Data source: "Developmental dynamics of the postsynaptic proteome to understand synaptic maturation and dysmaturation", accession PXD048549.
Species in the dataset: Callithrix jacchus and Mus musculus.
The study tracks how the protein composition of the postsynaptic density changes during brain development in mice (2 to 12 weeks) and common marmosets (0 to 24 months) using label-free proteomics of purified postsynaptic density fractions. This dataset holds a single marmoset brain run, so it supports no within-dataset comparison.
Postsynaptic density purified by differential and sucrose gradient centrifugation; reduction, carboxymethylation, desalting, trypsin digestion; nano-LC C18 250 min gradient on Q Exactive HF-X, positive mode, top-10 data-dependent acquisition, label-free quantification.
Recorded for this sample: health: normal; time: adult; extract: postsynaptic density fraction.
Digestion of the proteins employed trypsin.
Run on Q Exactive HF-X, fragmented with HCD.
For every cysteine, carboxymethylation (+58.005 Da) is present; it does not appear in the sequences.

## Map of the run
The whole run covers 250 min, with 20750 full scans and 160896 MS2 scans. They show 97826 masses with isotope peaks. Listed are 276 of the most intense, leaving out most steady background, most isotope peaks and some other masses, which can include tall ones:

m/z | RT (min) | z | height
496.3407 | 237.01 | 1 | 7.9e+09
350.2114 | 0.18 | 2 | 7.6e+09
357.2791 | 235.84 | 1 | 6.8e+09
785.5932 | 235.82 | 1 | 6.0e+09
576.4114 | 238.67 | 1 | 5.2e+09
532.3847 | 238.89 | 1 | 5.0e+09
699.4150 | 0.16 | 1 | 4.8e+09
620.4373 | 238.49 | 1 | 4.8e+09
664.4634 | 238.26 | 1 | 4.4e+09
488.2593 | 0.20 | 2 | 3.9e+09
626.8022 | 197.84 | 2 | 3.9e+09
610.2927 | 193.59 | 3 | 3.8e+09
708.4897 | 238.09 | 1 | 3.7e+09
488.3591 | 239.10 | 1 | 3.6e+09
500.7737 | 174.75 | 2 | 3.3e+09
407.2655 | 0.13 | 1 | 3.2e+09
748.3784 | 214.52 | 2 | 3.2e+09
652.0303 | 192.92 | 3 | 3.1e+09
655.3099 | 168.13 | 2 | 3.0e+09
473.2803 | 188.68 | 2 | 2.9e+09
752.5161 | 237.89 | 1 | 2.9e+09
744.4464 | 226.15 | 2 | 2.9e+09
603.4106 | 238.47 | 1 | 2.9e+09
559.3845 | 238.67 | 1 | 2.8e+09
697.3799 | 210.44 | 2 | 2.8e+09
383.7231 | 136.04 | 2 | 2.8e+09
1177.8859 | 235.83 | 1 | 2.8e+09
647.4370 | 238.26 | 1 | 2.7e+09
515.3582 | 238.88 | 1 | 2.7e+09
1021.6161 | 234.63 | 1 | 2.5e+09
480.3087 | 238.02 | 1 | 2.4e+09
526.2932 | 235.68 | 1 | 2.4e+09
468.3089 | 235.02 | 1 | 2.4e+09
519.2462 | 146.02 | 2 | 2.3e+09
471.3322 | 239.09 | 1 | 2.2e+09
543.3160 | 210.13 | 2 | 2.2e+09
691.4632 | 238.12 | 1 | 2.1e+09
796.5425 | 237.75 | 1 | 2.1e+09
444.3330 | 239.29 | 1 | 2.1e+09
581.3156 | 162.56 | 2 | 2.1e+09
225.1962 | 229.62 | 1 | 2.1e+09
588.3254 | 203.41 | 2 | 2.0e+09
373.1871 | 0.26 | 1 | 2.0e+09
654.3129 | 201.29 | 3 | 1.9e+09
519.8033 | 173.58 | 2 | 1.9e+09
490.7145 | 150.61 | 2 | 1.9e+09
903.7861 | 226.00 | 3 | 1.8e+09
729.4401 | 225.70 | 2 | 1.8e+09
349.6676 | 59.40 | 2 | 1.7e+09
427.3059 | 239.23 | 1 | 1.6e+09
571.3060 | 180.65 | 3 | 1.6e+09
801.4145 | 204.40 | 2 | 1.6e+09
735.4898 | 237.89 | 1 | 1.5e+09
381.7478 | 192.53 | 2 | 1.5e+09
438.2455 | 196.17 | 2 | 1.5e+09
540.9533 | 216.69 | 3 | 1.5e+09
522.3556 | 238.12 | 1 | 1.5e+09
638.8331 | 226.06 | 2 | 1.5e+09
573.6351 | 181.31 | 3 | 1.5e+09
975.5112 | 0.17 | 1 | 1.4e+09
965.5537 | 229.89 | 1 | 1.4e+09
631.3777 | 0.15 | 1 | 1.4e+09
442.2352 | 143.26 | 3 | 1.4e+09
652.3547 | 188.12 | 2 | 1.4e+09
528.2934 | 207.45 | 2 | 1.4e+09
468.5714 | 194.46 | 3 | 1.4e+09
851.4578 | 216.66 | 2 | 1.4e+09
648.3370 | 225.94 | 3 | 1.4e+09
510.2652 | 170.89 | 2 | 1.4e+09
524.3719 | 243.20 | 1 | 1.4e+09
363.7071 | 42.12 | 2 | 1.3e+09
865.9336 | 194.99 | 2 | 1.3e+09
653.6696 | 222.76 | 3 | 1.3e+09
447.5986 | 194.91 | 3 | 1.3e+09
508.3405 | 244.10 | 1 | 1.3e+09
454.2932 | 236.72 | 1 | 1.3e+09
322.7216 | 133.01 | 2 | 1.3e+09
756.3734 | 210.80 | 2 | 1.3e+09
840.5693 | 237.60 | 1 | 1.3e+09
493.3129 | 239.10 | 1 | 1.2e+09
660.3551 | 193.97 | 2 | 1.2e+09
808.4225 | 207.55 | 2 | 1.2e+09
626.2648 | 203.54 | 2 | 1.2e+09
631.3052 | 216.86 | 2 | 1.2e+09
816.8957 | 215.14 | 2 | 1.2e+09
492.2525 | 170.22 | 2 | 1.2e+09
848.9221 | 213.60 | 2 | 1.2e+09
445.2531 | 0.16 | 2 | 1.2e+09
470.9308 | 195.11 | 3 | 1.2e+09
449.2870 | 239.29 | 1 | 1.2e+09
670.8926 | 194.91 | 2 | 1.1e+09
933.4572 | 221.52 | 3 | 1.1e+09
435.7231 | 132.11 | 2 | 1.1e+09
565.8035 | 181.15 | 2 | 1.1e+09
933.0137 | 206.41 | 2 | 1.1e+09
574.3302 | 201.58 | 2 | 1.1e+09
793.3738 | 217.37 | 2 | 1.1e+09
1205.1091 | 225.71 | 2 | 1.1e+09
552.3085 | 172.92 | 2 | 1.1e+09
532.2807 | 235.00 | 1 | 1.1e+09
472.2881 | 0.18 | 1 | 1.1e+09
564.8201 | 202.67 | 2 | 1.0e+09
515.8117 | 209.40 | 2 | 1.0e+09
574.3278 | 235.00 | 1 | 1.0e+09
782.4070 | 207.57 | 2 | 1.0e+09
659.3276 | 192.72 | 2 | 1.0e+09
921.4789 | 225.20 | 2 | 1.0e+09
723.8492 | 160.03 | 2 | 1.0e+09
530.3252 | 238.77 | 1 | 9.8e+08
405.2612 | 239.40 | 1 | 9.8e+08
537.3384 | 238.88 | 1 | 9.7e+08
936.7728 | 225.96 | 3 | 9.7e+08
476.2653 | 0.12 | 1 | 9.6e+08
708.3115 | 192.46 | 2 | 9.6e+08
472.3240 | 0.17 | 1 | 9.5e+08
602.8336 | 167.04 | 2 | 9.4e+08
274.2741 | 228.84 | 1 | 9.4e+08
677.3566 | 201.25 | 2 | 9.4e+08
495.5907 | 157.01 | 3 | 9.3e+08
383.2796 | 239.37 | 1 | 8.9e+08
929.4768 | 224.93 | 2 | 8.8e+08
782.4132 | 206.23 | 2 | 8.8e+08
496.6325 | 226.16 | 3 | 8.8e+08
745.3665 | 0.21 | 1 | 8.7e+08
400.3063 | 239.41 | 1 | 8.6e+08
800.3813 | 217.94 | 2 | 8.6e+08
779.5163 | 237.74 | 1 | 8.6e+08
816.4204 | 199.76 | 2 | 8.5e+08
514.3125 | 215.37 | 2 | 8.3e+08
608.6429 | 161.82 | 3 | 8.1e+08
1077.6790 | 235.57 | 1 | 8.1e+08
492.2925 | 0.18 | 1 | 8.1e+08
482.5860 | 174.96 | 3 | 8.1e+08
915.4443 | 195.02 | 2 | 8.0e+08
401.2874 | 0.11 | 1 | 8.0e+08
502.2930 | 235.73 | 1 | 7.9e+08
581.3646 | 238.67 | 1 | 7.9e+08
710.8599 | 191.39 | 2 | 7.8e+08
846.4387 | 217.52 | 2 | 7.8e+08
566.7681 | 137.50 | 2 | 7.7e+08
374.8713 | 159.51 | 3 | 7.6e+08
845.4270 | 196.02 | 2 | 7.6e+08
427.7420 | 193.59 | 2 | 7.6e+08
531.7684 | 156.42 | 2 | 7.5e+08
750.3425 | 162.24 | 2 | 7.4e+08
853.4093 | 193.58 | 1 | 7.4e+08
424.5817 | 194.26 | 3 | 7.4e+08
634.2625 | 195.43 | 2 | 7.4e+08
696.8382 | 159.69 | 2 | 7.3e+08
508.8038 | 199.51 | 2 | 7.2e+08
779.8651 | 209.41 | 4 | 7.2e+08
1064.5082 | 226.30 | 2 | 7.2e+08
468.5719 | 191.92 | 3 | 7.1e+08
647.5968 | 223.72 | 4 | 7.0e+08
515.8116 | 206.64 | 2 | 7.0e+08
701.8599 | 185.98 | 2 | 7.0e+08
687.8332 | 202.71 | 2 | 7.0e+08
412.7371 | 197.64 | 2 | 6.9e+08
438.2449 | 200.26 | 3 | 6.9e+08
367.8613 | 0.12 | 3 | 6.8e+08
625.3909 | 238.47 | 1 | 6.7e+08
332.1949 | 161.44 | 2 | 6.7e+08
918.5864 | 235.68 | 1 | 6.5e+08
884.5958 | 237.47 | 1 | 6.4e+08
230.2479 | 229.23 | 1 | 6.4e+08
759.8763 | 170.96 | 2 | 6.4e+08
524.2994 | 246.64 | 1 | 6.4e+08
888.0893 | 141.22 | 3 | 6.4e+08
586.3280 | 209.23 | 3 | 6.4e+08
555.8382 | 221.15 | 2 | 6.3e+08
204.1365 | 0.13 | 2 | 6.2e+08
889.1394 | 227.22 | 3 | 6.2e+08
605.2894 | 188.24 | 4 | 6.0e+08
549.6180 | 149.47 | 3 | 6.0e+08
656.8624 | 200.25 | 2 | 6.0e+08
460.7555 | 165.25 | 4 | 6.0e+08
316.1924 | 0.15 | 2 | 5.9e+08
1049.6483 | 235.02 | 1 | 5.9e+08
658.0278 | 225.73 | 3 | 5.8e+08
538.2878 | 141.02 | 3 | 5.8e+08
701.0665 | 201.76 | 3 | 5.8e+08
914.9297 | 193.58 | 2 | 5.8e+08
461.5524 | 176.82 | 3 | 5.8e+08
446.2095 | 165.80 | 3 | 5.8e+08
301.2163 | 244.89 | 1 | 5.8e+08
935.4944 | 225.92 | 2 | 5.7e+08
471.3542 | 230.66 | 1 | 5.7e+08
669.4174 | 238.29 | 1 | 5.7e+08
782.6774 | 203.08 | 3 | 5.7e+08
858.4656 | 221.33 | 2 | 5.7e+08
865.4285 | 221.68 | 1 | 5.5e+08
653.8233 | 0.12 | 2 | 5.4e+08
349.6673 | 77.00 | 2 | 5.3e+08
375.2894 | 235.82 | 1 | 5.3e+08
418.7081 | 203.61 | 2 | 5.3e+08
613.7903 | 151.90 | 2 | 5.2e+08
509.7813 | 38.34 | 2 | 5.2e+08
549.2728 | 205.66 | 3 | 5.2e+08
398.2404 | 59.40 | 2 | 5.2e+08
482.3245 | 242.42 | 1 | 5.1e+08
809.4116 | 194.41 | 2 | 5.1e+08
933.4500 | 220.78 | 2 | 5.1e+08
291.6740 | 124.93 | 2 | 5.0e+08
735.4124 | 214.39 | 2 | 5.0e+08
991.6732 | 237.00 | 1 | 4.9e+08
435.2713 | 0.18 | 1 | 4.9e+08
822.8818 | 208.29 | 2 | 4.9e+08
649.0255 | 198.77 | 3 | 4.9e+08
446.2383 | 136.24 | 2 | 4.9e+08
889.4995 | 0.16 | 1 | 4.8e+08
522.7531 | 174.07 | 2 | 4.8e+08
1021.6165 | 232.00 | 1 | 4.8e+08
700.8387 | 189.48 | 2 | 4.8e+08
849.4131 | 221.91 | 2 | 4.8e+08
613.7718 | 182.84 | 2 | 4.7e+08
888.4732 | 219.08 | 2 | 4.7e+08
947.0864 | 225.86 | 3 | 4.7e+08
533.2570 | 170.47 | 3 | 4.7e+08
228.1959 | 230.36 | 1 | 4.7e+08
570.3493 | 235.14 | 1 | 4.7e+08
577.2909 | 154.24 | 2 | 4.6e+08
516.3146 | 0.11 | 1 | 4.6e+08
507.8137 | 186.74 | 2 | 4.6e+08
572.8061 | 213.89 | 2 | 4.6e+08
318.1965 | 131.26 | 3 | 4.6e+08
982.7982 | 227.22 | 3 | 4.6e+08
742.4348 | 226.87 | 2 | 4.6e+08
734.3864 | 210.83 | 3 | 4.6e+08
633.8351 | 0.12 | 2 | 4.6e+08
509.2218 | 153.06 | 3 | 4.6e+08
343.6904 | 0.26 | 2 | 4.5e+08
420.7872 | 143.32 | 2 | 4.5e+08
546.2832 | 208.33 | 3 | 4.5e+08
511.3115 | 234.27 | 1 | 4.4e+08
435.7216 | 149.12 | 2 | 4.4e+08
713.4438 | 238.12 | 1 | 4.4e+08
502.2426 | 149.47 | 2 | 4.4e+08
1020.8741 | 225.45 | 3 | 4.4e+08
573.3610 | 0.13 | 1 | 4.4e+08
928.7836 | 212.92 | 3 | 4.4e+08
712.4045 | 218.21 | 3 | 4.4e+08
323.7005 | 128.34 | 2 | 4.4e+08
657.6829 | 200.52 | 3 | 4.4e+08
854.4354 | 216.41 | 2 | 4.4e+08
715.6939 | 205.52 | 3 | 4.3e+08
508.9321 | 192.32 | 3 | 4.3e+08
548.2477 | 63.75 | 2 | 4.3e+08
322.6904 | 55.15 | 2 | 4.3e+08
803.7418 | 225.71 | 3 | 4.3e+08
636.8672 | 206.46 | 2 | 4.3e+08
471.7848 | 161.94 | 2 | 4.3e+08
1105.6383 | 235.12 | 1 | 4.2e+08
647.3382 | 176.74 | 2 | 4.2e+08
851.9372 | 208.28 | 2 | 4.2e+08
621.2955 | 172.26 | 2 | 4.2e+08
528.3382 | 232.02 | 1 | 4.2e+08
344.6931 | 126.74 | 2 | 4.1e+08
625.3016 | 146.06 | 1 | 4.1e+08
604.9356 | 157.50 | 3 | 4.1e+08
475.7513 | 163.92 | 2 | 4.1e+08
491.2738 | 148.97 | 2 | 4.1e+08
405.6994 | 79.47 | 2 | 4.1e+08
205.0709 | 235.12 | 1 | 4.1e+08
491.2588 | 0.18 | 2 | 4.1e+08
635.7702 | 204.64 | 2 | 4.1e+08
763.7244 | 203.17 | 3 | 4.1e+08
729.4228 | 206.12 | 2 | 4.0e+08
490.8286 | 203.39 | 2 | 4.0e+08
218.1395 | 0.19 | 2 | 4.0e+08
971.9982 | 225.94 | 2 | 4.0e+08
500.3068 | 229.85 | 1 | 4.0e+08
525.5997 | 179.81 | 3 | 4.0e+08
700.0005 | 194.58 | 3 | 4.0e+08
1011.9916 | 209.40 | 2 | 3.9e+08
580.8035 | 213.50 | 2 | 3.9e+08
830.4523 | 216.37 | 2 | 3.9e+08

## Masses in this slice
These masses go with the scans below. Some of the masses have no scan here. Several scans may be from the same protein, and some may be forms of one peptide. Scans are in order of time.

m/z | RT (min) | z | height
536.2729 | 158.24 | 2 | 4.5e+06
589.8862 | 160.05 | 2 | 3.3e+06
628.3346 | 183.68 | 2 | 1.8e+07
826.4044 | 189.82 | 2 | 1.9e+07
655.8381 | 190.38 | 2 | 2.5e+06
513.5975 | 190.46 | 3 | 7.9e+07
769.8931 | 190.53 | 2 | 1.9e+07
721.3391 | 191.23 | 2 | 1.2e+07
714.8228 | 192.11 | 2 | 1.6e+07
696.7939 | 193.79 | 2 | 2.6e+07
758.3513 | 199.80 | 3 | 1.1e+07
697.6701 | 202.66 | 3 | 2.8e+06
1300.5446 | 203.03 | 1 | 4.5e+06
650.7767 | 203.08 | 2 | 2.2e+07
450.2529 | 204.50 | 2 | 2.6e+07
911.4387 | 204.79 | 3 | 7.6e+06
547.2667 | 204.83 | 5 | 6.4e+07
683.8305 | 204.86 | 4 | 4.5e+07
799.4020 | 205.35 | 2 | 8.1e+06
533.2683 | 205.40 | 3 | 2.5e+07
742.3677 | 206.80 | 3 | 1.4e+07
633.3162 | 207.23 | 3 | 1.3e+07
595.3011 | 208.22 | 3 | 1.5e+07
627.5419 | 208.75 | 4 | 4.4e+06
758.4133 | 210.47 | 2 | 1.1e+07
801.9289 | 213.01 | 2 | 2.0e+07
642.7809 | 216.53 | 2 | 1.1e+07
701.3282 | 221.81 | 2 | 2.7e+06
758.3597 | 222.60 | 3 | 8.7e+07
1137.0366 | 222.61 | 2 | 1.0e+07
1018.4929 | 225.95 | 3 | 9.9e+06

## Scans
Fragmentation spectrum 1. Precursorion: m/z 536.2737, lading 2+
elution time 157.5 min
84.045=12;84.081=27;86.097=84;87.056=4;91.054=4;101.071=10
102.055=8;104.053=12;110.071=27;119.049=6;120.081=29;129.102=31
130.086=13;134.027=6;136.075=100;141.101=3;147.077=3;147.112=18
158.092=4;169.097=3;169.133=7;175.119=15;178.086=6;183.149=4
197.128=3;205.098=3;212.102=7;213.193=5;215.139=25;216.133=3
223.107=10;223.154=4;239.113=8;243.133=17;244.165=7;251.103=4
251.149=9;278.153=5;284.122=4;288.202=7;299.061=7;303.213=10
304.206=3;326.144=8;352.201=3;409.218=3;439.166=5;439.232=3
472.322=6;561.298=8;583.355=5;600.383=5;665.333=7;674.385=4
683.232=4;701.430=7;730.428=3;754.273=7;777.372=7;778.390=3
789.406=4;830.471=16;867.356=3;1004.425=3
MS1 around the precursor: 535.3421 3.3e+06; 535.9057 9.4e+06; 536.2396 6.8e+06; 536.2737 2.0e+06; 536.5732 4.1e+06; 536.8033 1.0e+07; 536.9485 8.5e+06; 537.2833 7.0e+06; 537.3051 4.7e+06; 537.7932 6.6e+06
Peak annotations:
175.119,y1 +R
288.202,y2 +L
561.298,y5 +SGE
674.385,y6 +L
789.406,y7 +D
212.102,b3 +GGP
158.092,y1-NH3
87.056,a2
84.045,immonium E-H2O
86.097,immonium L/I
102.055,immonium E
Top candidate: GGPADLSGELR
Reliability: very likely, 85%

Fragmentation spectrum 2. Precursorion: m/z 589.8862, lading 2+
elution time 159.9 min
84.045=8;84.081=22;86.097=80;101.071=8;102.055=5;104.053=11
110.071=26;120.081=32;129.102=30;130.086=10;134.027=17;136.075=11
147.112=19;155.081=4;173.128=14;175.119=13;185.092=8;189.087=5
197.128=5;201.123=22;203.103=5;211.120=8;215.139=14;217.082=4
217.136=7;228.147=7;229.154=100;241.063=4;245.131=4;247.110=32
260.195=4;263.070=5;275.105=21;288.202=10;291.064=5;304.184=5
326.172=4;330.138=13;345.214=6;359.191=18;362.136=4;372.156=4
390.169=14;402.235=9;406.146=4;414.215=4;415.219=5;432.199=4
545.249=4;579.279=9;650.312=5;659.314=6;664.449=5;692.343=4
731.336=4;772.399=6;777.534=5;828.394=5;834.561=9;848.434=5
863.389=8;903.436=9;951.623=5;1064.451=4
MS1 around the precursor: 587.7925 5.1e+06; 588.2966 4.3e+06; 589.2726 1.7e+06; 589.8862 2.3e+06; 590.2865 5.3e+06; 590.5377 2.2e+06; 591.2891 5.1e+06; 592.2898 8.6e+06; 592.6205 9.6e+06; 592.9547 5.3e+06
Peak annotations:
147.112,y1 +K
345.214,y3 +PT
402.235,y4 +G
951.623,y9
228.147,b2 +AR
664.449,b6
777.534,b7 +L
834.561,b8 +G
129.102,y1-H2O
130.086,y1-NH3
211.120,b2-NH3
84.081,immonium K-NH3
86.097,immonium L/I
Top candidate: ARPIIILGPTK
Reliability: likely, 75%

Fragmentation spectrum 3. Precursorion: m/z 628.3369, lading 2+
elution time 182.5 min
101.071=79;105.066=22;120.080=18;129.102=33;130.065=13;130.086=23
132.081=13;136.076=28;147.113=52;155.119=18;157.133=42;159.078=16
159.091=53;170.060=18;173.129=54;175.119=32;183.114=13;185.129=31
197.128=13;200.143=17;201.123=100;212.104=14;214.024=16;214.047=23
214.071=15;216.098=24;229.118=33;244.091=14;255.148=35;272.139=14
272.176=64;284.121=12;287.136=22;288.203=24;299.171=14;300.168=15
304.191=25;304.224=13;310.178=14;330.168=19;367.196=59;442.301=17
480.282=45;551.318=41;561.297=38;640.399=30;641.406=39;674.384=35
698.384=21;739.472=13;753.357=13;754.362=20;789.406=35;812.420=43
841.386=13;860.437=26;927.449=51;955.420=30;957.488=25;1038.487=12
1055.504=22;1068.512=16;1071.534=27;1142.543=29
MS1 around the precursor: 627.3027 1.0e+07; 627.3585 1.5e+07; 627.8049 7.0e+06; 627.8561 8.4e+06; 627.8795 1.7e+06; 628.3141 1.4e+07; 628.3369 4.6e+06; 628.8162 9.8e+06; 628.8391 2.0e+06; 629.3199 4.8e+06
Against scan 1, the neutral mass is about 184.13 Da heavier. Shared peaks include scan 1's y1, y2, y5, y6 and y7.
Peak annotations:
175.119,y1 +R
288.203,y2 +L
561.297,y5 +SGE
674.384,y6 +L
789.406,y7 +D
860.437,y8 +A
957.488,y9 +P
1071.534,y11 +GG
185.129,b2 +LA
299.171,b4 +GG
157.133,a2
Top candidate: LAGGPADLSGELR
Reliability: near certain, 99%

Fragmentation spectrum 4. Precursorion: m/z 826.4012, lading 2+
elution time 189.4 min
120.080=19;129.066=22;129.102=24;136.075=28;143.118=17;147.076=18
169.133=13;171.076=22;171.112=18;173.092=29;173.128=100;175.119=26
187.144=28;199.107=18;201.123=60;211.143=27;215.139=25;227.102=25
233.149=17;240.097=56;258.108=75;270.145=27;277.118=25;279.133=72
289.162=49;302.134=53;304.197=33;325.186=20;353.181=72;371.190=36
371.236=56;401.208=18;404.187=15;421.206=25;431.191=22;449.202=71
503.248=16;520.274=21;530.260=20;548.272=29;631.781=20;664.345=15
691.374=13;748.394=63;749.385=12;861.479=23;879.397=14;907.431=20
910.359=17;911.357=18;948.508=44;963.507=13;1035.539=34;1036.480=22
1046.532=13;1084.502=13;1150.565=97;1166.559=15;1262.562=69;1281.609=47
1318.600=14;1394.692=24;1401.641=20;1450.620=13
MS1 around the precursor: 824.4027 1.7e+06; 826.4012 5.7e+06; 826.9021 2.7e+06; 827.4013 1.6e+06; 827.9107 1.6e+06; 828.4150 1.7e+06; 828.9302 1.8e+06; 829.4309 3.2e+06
Peak annotations:
175.119,y1 +R
691.374,y7
748.394,y8 +G
861.479,y9 +L
948.508,y10 +S
1035.539,y11 +S
1150.565,y12 +N[Deamidated]
1281.609,y13 +M
1394.692,y14 +L
258.108,b2 +EQ
371.190,b3 +L
240.097,b2-H2O
353.181,b3-H2O
Top candidate: EQLMN[Deamidated]SSLGSGTASLR
Reliability: near certain, 99%

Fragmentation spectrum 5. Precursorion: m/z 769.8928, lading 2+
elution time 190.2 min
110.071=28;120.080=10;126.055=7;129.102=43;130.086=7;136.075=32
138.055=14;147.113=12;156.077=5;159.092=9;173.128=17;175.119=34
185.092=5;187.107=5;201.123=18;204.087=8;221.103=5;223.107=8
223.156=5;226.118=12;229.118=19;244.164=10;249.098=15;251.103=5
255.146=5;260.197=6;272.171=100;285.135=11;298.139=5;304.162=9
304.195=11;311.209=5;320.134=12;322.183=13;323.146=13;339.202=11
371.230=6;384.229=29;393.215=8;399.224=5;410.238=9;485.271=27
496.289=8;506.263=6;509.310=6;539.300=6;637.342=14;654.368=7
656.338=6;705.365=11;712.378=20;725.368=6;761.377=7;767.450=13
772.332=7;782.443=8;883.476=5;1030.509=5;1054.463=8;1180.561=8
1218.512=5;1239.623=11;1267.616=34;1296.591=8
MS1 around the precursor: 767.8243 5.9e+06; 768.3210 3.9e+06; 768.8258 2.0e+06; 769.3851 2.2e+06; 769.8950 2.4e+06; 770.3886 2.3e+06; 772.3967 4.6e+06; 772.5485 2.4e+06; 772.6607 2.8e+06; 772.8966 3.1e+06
Peak annotations:
175.119,y1 +R
272.171,y2 +P
654.368,y5 +PRE
767.450,y6 +I
384.229,y6++
506.263,y8++ +ED
712.378,y12++
229.118,b2 +DL
399.224,b4 +LG
772.332,b7 +EED
1267.616,b11
255.146,y2-NH3
539.300,y4-H2O
637.342,y5-NH3
1180.561,y10-NH3
201.123,a2
371.230,a4
1239.623,a11
761.377,prec-NH3++
496.289,internal-IPRE
Top candidate: DLLGEEDIPREPR
Reliability: near certain, 99%

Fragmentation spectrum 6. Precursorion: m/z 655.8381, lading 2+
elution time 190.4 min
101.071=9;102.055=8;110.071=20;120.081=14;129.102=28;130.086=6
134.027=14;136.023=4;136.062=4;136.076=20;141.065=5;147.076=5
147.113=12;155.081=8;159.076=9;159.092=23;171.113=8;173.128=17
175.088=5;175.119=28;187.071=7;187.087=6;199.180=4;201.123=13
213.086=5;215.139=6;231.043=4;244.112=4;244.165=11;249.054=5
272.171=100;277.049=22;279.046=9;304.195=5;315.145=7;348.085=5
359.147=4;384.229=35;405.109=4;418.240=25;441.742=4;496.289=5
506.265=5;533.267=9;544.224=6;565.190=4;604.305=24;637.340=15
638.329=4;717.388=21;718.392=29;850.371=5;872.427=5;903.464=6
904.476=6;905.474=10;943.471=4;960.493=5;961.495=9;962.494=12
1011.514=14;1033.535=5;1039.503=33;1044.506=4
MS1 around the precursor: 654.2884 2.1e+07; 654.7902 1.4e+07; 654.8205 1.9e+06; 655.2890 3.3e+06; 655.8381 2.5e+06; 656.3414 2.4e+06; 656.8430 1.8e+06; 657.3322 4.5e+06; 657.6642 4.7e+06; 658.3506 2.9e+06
Relative to scan 5, this peptide measures about 228.11 Da lighter. Recurring here: scan 5's y1, y2, y6++ and y8++. Moved by the same mass: that scan's b4 to 171.113 (b2 here), b7 to 544.224 (b5 here), b11 to 1039.503 (b9 here).
Peak annotations:
175.119,y1 +R
272.171,y2 +P
384.229,y6++
441.742,y7++ +D
1011.514,y8 +E
506.265,y8++
171.113,b2 +LG
544.224,b5 +EED
1039.503,b9
637.340,y5-NH3
496.289,internal-IPRE
102.055,immonium E
Top candidate: LGEEDIPREPR
Reliability: near certain, 99%

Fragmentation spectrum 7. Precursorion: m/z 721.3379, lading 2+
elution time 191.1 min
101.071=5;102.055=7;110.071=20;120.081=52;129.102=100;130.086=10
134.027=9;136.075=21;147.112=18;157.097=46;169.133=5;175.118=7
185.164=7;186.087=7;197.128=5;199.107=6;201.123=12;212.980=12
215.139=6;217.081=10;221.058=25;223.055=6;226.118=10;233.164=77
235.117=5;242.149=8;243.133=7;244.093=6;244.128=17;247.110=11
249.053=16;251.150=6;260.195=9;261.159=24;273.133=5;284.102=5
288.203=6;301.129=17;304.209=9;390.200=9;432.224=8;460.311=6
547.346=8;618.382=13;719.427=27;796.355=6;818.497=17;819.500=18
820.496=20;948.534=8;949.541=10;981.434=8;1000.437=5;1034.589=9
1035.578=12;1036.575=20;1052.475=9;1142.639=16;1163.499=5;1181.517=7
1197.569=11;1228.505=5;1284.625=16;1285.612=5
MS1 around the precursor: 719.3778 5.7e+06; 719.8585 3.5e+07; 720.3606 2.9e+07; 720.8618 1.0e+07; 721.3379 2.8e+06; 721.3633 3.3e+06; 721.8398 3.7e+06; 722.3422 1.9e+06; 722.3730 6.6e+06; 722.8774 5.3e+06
Peak annotations:
432.224,y3 +HLY
796.355,y6 +YNS
981.434,y8 +GQ
1052.475,y9 +A
1181.517,y10 +E
261.159,b2 +FI
390.200,b3 +E
1163.499,y10-H2O
233.164,a2
101.071,immonium Q
102.055,immonium E
110.071,immonium H
120.081,immonium F
136.075,immonium Y
Top candidate: FIEAGQYNSHLY
Reliability: likely, 70%

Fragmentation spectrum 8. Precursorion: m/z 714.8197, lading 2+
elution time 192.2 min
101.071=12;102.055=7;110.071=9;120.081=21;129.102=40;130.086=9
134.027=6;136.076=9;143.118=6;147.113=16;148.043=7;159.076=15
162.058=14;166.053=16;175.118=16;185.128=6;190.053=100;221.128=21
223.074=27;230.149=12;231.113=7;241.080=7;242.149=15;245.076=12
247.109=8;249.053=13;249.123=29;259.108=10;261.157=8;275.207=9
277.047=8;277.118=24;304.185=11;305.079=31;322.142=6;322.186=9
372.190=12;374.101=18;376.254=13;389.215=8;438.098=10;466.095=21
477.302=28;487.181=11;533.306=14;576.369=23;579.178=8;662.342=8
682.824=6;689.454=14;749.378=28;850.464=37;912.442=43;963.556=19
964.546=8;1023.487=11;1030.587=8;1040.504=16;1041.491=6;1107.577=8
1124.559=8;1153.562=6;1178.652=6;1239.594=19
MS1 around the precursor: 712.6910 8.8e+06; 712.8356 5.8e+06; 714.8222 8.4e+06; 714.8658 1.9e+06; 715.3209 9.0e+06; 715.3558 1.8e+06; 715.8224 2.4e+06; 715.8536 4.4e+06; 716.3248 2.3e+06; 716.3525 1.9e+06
Peak annotations:
147.113,y1 +K
275.207,y2 +K
376.254,y3 +T
477.302,y4 +T
576.369,y5 +V
689.454,y6 +I
850.464,y7 +C
963.556,y8 +L
1124.559,y9 +C
1239.594,y10 +D
190.053,b1 +[Acetyl]-M[Oxidation]
305.079,b2 +D
466.095,b3 +C
579.178,b4 +L
129.102,y1-H2O
130.086,y1-NH3
241.080,b2-CH4SO
162.058,a1
438.098,a3
682.824,prec-CH4SO++
Top candidate: [Acetyl]-M[Oxidation]DCLCIVTTKK
Reliability: very likely, 90%
Probably co-isolated: EFLQYSEGTLSR [z=2] - y1 175.118, b2 277.118, y5 533.306, y6 662.342, y7 749.378, y8 912.442, y9 1040.504

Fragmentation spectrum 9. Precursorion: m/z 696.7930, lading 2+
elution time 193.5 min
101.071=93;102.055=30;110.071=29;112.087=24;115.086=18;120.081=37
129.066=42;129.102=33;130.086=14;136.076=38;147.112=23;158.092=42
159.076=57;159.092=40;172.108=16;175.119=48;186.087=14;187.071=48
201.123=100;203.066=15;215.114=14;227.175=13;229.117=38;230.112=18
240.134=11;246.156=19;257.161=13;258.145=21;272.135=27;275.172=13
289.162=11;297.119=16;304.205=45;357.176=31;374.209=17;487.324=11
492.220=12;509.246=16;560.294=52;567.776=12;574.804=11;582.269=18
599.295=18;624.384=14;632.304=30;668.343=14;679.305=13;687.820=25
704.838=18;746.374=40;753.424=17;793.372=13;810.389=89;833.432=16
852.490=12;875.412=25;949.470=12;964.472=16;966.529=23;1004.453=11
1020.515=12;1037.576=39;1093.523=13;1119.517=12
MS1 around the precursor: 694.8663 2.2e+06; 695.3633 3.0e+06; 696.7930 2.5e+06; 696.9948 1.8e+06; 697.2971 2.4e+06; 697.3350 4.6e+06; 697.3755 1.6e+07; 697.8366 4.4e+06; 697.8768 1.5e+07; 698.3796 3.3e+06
Peak annotations:
175.119,y1 +R
246.156,y2 +A
374.209,y3 +Q
560.294,y4 +W
746.374,y5 +W
875.412,y6 +E
1004.453,y7 +E
187.071,b2 +DA
158.092,y1-NH3
159.076,a2
101.071,immonium Q
102.055,immonium E
112.087,immonium R-NH3
159.092,immonium W
Top candidate: DASDEEWWQAR
Reliability: near certain, 99%

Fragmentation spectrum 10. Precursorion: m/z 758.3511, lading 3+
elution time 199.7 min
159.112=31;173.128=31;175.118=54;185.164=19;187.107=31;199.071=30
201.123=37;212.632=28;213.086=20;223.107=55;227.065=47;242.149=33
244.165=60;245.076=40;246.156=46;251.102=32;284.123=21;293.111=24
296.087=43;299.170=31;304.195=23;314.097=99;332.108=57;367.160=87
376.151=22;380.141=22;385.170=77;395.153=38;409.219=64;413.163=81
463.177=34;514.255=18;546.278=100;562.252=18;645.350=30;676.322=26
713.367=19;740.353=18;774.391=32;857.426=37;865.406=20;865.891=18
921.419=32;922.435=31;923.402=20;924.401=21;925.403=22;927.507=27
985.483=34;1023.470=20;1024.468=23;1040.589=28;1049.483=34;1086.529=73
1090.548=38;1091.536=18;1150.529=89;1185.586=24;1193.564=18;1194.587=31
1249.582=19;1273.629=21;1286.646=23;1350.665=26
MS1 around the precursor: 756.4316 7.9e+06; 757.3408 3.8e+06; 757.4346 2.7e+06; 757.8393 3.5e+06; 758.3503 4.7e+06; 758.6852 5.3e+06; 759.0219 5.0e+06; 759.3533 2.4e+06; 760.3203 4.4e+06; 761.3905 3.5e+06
Peak annotations:
175.118,y1 +R
246.156,y2 +A
409.219,y3 +Y
546.278,y4 +H
645.350,y5 +V
774.391,y6 +E
921.419,y7 +M[Oxidation]
1049.483,y8 +Q
1150.529,y9 +T
1249.582,y10 +V
1350.665,y11 +T
740.353,y12++ +E
865.406,y14++ +SY
245.076,b2 +ED
332.108,b3 +S
923.402,b8
857.426,y7-CH4SO
985.483,y8-CH4SO
1086.529,y9-CH4SO
1286.646,y11-CH4SO
227.065,b2-H2O
314.097,b3-H2O
413.163,b4-H2O
924.401,b16-NH3++
376.151,internal-M[Oxidation]EV
Top candidate: EDSVLSYETVTQM[Oxidation]EVHYAR
Reliability: near certain, 99%

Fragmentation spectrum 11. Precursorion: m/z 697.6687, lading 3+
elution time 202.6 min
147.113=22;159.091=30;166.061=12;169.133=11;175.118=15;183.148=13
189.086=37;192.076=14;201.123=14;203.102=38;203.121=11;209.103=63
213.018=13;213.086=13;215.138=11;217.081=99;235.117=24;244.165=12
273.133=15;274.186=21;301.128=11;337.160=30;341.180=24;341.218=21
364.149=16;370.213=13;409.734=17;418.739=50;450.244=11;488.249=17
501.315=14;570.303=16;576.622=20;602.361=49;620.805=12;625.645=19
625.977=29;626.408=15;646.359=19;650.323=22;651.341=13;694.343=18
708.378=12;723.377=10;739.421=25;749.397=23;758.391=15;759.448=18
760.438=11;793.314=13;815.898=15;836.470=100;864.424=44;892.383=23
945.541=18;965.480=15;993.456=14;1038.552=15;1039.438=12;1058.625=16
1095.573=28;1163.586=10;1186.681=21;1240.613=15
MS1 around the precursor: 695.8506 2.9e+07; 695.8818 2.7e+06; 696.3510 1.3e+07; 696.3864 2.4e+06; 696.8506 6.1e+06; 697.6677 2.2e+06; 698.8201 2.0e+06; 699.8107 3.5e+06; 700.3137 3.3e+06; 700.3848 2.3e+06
Peak annotations:
147.113,y1 +K
244.165,y2 +P
501.315,y4 +TR
602.361,y5 +T
739.421,y6 +H
370.213,y6++
836.470,y7 +P
418.739,y7++
1240.613,y11
620.805,y11++
694.343,y12++ +F
758.391,y13++ +K
815.898,y14++ +D
864.424,y15++ +P
576.622,y15+++
625.645,y16+++ +F
217.081,b2 +SE
364.149,b3 +F
409.734,y7-H2O++
189.086,a2
203.102,internal-TT
213.086,internal-PD
235.117,internal-PH
341.180,internal-PDK
488.249,internal-FPDK
625.977,y16+++ iso1
Top candidate: SEFPDKFGSCVPHTTRPK
Reliability: near certain, 99%

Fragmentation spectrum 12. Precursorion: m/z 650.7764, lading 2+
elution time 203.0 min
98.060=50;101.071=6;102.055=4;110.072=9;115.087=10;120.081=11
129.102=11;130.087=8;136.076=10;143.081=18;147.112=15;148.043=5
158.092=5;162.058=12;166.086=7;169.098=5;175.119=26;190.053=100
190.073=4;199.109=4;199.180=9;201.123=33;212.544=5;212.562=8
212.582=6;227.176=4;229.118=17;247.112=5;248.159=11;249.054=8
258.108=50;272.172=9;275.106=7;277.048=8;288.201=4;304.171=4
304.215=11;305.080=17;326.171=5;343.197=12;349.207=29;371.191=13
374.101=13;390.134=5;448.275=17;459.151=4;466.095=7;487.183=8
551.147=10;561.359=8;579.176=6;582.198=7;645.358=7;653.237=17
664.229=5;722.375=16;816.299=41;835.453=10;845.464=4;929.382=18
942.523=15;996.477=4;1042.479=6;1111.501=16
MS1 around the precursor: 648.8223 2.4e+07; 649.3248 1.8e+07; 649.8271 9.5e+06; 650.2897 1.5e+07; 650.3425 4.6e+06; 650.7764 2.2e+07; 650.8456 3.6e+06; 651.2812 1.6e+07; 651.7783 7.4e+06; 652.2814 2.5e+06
Compared with scan 8, this peptide measures about 128.09 Da lighter. Shared peaks include scan 8's b1, b2, b3, b4 and y1. Shifted by that mass: scan 8's y4 to 349.207 (y3 here), y5 to 448.275 (y4 here), y6 to 561.359 (y5 here), y7 to 722.375 (y6 here), y8 to 835.453 (y7 here).
Peak annotations:
147.112,y1 +K
248.159,y2 +T
349.207,y3 +T
448.275,y4 +V
561.359,y5 +I
722.375,y6 +C
835.453,y7 +L
996.477,y8 +C
1111.501,y9 +D
190.053,b1 +[Acetyl]-M[Oxidation]
305.080,b2 +D
466.095,b3 +C
579.176,b4 +L
129.102,y1-H2O
130.087,y1-NH3
162.058,a1
390.134,internal-DCL
551.147,internal-DCLC
Top candidate: [Acetyl]-M[Oxidation]DCLCIVTTK
Reliability: near certain, 99%

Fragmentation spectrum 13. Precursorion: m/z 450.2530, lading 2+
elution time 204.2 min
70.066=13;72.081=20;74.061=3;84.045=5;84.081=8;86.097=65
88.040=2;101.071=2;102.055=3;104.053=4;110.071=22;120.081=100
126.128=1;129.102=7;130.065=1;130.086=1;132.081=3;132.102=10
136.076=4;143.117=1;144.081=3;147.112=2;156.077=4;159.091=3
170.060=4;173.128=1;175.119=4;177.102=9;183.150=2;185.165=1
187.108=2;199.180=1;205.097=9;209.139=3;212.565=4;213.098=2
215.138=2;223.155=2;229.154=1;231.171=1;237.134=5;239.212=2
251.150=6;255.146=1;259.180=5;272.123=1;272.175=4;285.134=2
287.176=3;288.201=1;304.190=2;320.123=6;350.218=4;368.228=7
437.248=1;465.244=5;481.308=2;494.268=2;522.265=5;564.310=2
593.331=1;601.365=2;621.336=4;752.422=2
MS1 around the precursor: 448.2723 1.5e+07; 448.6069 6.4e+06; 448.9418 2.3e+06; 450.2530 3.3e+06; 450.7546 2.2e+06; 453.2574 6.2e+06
Peak annotations:
132.102,y1 +I
231.171,y2 +V
368.228,y3 +H
481.308,y4 +L
752.422,y7 +GDV
205.097,b2 +FG
320.123,b3 +D
350.218,y3-H2O
177.102,a2
209.139,internal-HV-CO
223.155,internal-LH-CO
237.134,internal-HV
251.150,internal-LH
272.123,internal-GDV
465.244,internal-DVLH
72.081,immonium V
86.097,immonium L/I
88.040,immonium D
110.071,immonium H
120.081,immonium F
Top candidate: FGDVLHVI
Reliability: very likely, 90%

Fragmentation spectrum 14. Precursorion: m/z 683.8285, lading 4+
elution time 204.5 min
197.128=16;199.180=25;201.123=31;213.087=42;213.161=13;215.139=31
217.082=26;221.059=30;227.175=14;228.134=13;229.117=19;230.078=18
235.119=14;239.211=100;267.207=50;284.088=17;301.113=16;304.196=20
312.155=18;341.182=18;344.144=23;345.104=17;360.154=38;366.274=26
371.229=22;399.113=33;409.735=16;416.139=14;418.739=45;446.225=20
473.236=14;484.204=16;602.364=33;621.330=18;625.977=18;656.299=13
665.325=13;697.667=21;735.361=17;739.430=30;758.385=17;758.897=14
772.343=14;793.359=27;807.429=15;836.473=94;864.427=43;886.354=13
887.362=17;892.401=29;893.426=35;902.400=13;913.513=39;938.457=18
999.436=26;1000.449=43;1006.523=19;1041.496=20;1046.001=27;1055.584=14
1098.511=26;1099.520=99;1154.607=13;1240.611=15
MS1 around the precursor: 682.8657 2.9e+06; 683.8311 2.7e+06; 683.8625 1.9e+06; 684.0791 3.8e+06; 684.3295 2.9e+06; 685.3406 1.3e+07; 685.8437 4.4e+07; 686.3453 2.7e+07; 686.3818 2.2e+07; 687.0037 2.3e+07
Compared with scan 11, this peptide measures about 641.30 Da heavier. Shared peaks include scan 11's y5, y7, y7++, y11, y13++ and y15++.
Peak annotations:
602.364,y5
836.473,y7 +PH
418.739,y7++
1240.611,y11
758.385,y13++ +KF
864.427,y15++ +PD
1046.001,y18++ +SEF
697.667,y18+++
735.361,y19+++ +L
301.113,b3 +AND
416.139,b4 +D
409.735,y7-H2O++
284.088,b3-NH3
399.113,b4-NH3
341.182,internal-PDK
344.144,internal-DDL
345.104,internal-NDD
360.154,internal-FPD
Top candidate: ANDDLLSEFPDKFGSCVPHTTRPK
Reliability: very likely, 90%

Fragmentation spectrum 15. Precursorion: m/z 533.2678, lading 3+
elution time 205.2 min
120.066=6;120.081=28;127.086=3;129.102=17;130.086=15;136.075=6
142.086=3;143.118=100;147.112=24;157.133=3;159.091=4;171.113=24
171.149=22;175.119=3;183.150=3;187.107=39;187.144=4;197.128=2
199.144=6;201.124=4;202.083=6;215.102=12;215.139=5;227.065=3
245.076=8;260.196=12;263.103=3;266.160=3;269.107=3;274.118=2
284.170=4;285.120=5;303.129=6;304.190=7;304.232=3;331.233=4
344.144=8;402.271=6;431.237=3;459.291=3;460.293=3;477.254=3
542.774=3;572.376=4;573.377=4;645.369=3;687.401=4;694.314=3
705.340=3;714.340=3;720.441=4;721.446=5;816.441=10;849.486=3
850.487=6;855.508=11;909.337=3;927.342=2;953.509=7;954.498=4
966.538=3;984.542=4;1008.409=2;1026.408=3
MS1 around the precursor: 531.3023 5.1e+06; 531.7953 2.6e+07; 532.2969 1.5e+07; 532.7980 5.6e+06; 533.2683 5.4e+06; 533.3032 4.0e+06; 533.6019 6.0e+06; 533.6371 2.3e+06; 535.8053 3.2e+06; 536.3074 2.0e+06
Peak annotations:
147.112,y1 +K
260.196,y2 +L
331.233,y3 +A
402.271,y4 +A
572.376,y6 +AV
687.401,y7 +D
816.441,y8 +E
953.509,y9 +H
477.254,y9++
542.774,y10++ +M
714.340,y13++ +EDV
171.113,b2 +GL
1026.408,b9
129.102,y1-H2O
130.086,y1-NH3
705.340,y13-H2O++
1008.409,b9-H2O
143.118,a2
187.107,internal-DV-CO
215.102,internal-DV
227.065,internal-ED-H2O
245.076,internal-ED
269.107,internal-MH
344.144,internal-EDV
Top candidate: GLEDVMHEDAVAALK
Reliability: near certain, 99%

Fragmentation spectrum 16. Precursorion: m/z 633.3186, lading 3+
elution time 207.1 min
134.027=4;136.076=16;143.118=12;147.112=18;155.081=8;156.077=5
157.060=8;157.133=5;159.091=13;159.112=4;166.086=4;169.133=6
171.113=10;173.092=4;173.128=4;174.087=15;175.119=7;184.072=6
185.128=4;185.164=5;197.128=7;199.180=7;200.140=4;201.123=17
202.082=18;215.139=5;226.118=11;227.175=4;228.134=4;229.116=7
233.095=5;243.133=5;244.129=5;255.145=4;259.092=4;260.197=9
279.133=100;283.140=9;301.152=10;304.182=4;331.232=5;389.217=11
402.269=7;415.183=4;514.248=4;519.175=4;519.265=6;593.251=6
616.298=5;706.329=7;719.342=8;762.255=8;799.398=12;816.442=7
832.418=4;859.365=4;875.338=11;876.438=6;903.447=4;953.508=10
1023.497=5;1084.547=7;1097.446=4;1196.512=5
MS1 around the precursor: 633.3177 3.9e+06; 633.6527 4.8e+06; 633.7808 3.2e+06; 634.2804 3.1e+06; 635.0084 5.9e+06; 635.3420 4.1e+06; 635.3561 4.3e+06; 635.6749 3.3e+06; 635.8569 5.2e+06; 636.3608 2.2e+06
Relative to scan 15, the neutral mass is about 300.15 Da heavier. Shared peaks include that scan's y1, y2, y3, y4, y8 and y9.
Peak annotations:
147.112,y1 +K
260.197,y2 +L
331.232,y3 +A
402.269,y4 +A
816.442,y8
953.508,y9 +H
1084.547,y10 +M
799.398,y15++
202.082,b2 +NS
301.152,b3 +V
184.072,b2-H2O
283.140,b3-H2O
174.087,a2
226.118,internal-SVG-H2O
244.129,internal-SVG
415.183,internal-GLED
Top candidate: NSVGLEDVMHEDAVAALK
Reliability: near certain, 99%

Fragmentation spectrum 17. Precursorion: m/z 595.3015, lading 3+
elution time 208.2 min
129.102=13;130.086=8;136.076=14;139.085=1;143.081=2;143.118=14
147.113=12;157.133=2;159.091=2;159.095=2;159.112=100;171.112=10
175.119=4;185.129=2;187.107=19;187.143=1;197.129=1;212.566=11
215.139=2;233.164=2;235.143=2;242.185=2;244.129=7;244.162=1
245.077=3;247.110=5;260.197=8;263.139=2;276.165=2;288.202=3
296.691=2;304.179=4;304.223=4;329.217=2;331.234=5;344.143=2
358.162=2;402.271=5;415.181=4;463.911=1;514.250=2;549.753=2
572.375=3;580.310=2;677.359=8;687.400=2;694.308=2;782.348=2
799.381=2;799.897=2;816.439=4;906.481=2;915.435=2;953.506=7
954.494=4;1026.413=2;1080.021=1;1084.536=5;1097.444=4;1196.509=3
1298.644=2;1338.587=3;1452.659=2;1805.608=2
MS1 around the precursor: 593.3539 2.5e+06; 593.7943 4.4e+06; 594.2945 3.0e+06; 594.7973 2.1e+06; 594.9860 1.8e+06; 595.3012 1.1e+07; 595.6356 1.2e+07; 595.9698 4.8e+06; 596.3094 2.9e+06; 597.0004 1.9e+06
Compared with scan 16, the neutral mass is about 114.05 Da lighter. The peaks in common include that scan's y1, y2, y3, y4, y8, y9 and y10. Moved by the same mass: scan 16's b3 to 187.107 (b2 here).
Peak annotations:
147.113,y1 +K
260.197,y2 +L
331.234,y3 +A
402.271,y4 +A
572.375,y6 +AV
687.400,y7 +D
816.439,y8 +E
953.506,y9 +H
1084.536,y10 +M
1298.644,y12 +DV
187.107,b2 +SV
244.129,b3 +G
129.102,y1-H2O
130.086,y1-NH3
242.185,y2-H2O
159.112,a2
143.081,internal-AA
143.118,internal-GL-CO
157.133,internal-AL-CO
171.112,internal-GL
185.129,internal-AL
245.077,internal-ED
344.143,internal-EDV
358.162,internal-LED
415.181,internal-GLED
Top candidate: SVGLEDVMHEDAVAALK
Reliability: near certain, 99%

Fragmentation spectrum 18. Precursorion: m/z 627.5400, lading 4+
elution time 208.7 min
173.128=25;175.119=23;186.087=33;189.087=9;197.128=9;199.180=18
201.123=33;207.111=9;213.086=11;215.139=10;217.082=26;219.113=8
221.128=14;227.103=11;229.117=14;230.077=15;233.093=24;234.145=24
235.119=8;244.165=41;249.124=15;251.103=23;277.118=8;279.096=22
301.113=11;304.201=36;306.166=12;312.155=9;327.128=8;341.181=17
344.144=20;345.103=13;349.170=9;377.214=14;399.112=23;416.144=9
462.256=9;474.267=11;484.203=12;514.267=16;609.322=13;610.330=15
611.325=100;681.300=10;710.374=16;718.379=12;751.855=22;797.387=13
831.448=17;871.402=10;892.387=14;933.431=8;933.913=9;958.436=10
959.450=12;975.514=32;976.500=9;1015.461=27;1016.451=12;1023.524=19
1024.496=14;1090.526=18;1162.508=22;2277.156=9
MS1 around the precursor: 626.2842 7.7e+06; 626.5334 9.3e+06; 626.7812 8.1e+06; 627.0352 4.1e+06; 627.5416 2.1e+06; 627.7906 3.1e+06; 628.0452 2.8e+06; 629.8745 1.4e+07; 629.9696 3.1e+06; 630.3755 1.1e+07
Relative to scan 14, this peptide measures about 225.15 Da lighter. Shared peaks include that scan's b3 and b4. Shifted by that mass, divided by the ion's charge: that scan's y5 to 377.214 (y3 here), y7 to 611.325 (y5 here), y7++ to 306.166 (y5++ here), y11 to 1015.461 (y9 here), y15++ to 751.855 (y13++ here).
Peak annotations:
175.119,y1 +R
377.214,y3 +TT
514.267,y4 +H
611.325,y5 +P
306.166,y5++
871.402,y7 +CV
958.436,y8 +S
1015.461,y9 +G
751.855,y13++
933.431,y16++ +SEF
186.087,b2 +AN
301.113,b3 +D
416.144,b4 +D
249.124,y4-NH3++
399.112,b4-NH3
341.181,internal-PDK
344.144,internal-DDL
345.103,internal-NDD
Top candidate: ANDDLLSEFPDKFGSCVPHTTR
Reliability: near certain, 99%

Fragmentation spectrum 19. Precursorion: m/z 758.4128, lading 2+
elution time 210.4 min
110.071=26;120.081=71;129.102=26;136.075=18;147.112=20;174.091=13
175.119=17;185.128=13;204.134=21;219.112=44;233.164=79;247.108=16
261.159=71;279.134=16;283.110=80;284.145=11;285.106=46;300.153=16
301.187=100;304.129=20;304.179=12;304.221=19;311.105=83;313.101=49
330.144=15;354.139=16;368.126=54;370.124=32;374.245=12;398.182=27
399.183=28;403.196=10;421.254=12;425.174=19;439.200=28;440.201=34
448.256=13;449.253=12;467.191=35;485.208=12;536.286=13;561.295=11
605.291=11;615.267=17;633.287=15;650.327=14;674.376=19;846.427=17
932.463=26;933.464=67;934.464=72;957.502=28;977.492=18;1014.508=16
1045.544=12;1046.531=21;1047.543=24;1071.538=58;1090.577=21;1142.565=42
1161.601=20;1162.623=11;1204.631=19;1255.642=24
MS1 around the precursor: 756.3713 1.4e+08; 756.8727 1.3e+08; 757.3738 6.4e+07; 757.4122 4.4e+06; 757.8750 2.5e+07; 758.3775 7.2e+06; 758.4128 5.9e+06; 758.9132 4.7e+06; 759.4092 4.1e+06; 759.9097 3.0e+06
Compared with scan 3, the neutral mass is about 260.15 Da heavier. The peaks in common include scan 3's y1, y5, y6, y9 and y11.
Peak annotations:
175.119,y1 +R
561.295,y5
674.376,y6 +L
957.502,y9 +PAD
1014.508,y10 +G
1071.538,y11 +G
536.286,y11++
1142.565,y12 +A
1255.642,y13 +L
261.159,b2 +FI
374.245,b3 +L
233.164,a2
300.153,internal-ADL
120.081,immonium F
Top candidate: FILAGGPADLSGELR
Reliability: near certain, 99%

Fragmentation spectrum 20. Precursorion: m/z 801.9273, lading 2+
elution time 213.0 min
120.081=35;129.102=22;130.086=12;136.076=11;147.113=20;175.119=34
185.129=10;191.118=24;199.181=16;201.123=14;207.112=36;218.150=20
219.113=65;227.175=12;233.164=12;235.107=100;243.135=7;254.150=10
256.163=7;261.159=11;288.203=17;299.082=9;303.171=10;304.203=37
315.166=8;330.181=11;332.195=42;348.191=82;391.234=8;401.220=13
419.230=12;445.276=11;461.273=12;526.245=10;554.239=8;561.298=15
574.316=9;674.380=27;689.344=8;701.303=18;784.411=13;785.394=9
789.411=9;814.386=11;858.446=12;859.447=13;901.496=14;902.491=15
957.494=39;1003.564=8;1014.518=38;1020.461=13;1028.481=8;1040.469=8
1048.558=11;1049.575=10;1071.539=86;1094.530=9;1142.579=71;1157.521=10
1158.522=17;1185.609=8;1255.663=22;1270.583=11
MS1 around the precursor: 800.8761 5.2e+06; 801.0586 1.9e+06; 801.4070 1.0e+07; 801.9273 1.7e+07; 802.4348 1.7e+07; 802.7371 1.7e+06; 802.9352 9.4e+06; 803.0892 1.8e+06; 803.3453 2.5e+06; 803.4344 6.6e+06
Relative to scan 19, this peptide measures about 87.03 Da heavier. The peaks in common include scan 19's y1, y5, y6, y9, y10, y11, y12 and y13. Moved by the same mass: that scan's b2 to 348.191 (b3 here), b3 to 461.273 (b4 here).
Peak annotations:
175.119,y1 +R
288.203,y2 +L
561.298,y5 +SGE
674.380,y6 +L
789.411,y7 +D
957.494,y9 +PA
1014.518,y10 +G
1071.539,y11 +G
1142.579,y12 +A
1255.663,y13 +L
235.107,b2 +SF
348.191,b3 +I
461.273,b4 +L
330.181,b3-H2O
207.112,a2
185.129,internal-LA
199.181,internal-IL-CO
201.123,internal-LS
227.175,internal-IL
233.164,internal-FI-CO
243.135,internal-EL
261.159,internal-FI
120.081,immonium F
Top candidate: SFILAGGPADLSGELR
Reliability: near certain, 99%

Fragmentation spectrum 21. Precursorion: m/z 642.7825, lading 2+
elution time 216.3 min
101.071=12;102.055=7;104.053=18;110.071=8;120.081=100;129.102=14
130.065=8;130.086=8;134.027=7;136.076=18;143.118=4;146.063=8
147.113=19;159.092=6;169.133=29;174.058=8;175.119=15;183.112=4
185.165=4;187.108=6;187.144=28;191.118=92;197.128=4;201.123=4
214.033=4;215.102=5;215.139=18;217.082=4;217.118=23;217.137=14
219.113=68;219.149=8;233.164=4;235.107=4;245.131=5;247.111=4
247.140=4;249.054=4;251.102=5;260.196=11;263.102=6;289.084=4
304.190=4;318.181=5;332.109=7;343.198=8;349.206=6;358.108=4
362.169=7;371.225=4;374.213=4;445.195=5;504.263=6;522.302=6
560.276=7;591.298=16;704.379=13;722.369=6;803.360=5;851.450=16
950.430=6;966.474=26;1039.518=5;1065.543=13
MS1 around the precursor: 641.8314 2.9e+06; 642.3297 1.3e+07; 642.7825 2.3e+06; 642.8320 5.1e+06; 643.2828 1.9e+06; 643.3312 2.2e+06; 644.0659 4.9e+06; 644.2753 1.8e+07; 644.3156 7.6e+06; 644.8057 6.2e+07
Against scan 12, the neutral mass is about 15.99 Da lighter. Recurring here: that scan's y1, y3 and y6. Shifted by that mass: scan 12's b2 to 289.084.
Peak annotations:
147.113,y1 +K
349.206,y3 +TT
722.369,y6 +CIV
174.058,b1 +[Acetyl]-M
289.084,b2 +D
129.102,y1-H2O
130.086,y1-NH3
146.063,a1
104.053,immonium M
Top candidate: [Acetyl]-MDCLCIVTTK
Reliability: very likely, 90%

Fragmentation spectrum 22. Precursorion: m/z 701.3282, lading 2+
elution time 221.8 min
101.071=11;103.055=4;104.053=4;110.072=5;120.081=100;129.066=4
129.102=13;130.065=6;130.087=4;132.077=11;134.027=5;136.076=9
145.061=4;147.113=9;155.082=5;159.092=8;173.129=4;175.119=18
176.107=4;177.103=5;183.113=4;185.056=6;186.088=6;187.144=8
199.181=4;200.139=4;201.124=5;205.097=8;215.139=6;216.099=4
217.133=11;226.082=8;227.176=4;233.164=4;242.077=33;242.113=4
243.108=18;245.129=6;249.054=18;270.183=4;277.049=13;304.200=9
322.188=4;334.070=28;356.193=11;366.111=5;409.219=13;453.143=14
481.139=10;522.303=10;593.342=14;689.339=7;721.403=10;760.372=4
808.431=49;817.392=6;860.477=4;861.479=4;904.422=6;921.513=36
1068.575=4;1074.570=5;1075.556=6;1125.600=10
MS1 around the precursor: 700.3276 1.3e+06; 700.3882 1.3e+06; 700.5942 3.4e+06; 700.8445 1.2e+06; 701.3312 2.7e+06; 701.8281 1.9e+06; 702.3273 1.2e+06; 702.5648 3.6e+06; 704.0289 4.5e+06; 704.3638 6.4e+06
Peak annotations:
175.119,y1 +R
322.188,y2 +F
409.219,y3 +S
522.303,y4 +L
593.342,y5 +A
721.403,y6 +Q
808.431,y7 +S
921.513,y8 +L
1068.575,y9 +F
1125.600,y10 +G
277.049,b2 +DC
334.070,b3 +G
481.139,b4 +F
249.054,a2
453.143,a4
173.129,internal-LS-CO
177.103,internal-GF-CO
183.113,internal-LS-H2O
201.124,internal-LS
205.097,internal-GF
216.099,internal-SQ
366.111,internal-CGF
101.071,immonium Q
120.081,immonium F
Top candidate: DCGFLSQALSFR
Reliability: near certain, 99%

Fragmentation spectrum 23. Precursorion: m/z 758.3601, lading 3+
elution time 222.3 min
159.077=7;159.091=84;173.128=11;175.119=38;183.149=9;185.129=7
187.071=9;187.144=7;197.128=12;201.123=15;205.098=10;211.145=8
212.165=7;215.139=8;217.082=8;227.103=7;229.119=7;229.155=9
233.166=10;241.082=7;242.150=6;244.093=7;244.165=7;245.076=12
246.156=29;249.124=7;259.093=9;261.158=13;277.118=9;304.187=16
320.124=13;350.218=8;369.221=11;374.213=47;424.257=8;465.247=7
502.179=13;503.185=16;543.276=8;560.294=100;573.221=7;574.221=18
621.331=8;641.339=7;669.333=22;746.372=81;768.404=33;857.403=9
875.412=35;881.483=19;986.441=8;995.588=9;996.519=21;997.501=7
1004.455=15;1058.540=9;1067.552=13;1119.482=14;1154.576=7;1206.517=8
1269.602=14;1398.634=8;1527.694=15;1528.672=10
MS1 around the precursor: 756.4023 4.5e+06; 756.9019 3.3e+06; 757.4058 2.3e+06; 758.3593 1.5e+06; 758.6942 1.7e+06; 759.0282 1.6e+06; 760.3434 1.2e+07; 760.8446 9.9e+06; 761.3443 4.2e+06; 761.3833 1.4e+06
Compared with scan 9, this peptide measures about 880.49 Da heavier. The peaks in common include that scan's y1, y2, y3, y4, y5, y6 and y7. Moved by the same mass: scan 9's b2 to 1067.552 (b10 here).
Peak annotations:
175.119,y1 +R
246.156,y2 +A
374.213,y3 +Q
560.294,y4 +W
746.372,y5 +W
875.412,y6 +E
1004.455,y7 +E
1119.482,y8 +D
1206.517,y9 +S
205.098,b2 +FG
320.124,b3 +D
669.333,b6 +VLH
768.404,b7 +V
881.483,b8 +I
996.519,b9 +D
1067.552,b10 +A
1154.576,b11 +S
1269.602,b12 +D
1398.634,b13 +E
1527.694,b14 +E
857.403,b15++ +W
986.441,y7-H2O
641.339,a6
159.077,internal-AS
187.071,internal-DA
201.123,internal-ID-CO
217.082,internal-DE-CO
229.119,internal-ID
241.082,internal-EE-H2O
245.076,internal-DE
259.093,internal-EE
350.218,internal-VLH
465.247,internal-DVLH
159.091,immonium W
Top candidate: FGDVLHVIDASDEEWWQAR
Reliability: near certain, 99%

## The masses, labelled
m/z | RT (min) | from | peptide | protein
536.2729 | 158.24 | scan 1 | GGPADLSGELR | DLG4 (or a close relative)
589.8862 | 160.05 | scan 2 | ARPIIILGPTK (uncertain) | DLG4, if the peptide is right
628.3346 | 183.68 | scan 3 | LAGGPADLSGELR | DLG4 (or a close relative)
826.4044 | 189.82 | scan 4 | EQLMN[Deamidated]SSLGSGTASLR | DLG4
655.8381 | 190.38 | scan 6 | LGEEDIPREPR | DLG4
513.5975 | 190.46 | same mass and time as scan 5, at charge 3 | DLLGEEDIPREPR | DLG4
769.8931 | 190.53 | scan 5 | DLLGEEDIPREPR | DLG4
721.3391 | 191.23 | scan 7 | FIEAGQYNSHLY (uncertain) | DLG4, if the peptide is right
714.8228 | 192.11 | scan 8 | [Acetyl]-M[Oxidation]DCLCIVTTKK | DLG4
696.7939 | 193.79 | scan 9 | DASDEEWWQAR | DLG4
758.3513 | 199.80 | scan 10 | EDSVLSYETVTQM[Oxidation]EVHYAR | DLG4
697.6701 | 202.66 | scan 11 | SEFPDKFGSCVPHTTRPK | DLG4 (or a close relative)
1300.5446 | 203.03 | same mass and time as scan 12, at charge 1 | [Acetyl]-M[Oxidation]DCLCIVTTK | DLG4
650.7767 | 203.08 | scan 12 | [Acetyl]-M[Oxidation]DCLCIVTTK | DLG4
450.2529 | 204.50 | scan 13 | FGDVLHVI | DLG4
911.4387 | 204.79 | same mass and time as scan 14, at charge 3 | ANDDLLSEFPDKFGSCVPHTTRPK | DLG4
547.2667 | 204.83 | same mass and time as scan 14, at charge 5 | ANDDLLSEFPDKFGSCVPHTTRPK | DLG4
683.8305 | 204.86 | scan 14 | ANDDLLSEFPDKFGSCVPHTTRPK | DLG4
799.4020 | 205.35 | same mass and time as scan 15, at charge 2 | GLEDVMHEDAVAALK | DLG4
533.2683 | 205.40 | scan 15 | GLEDVMHEDAVAALK | DLG4
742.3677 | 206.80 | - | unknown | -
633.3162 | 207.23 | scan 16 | NSVGLEDVMHEDAVAALK | DLG4
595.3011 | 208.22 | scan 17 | SVGLEDVMHEDAVAALK | DLG4
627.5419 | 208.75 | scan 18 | ANDDLLSEFPDKFGSCVPHTTR | DLG4
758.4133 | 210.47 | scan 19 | FILAGGPADLSGELR | DLG4 (or a close relative)
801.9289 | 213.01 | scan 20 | SFILAGGPADLSGELR | DLG4 (or a close relative)
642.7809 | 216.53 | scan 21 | [Acetyl]-MDCLCIVTTK | DLG4
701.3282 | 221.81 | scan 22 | DCGFLSQALSFR | DLG4
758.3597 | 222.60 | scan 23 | FGDVLHVIDASDEEWWQAR | DLG4
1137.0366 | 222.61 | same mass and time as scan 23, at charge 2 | FGDVLHVIDASDEEWWQAR | DLG4
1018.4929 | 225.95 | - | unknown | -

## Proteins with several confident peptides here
- Scans 1, 3, 4, 5, 6, 8, 9, 10, 11, 12, 13, 14, 15, 16, 17, 18, 19, 20, 21, 22 and 23: 20 peptides of Disks large homolog 4 (DLG4, U3CC39). These scans cover residues 1-11, 216-233, 300-312, 339-354, 409-424, 444-474, 517-535 and 547-570 of its 724 residues. 5 of the peptides could also come from a close relative. Scans 2 and 7 may belong here too.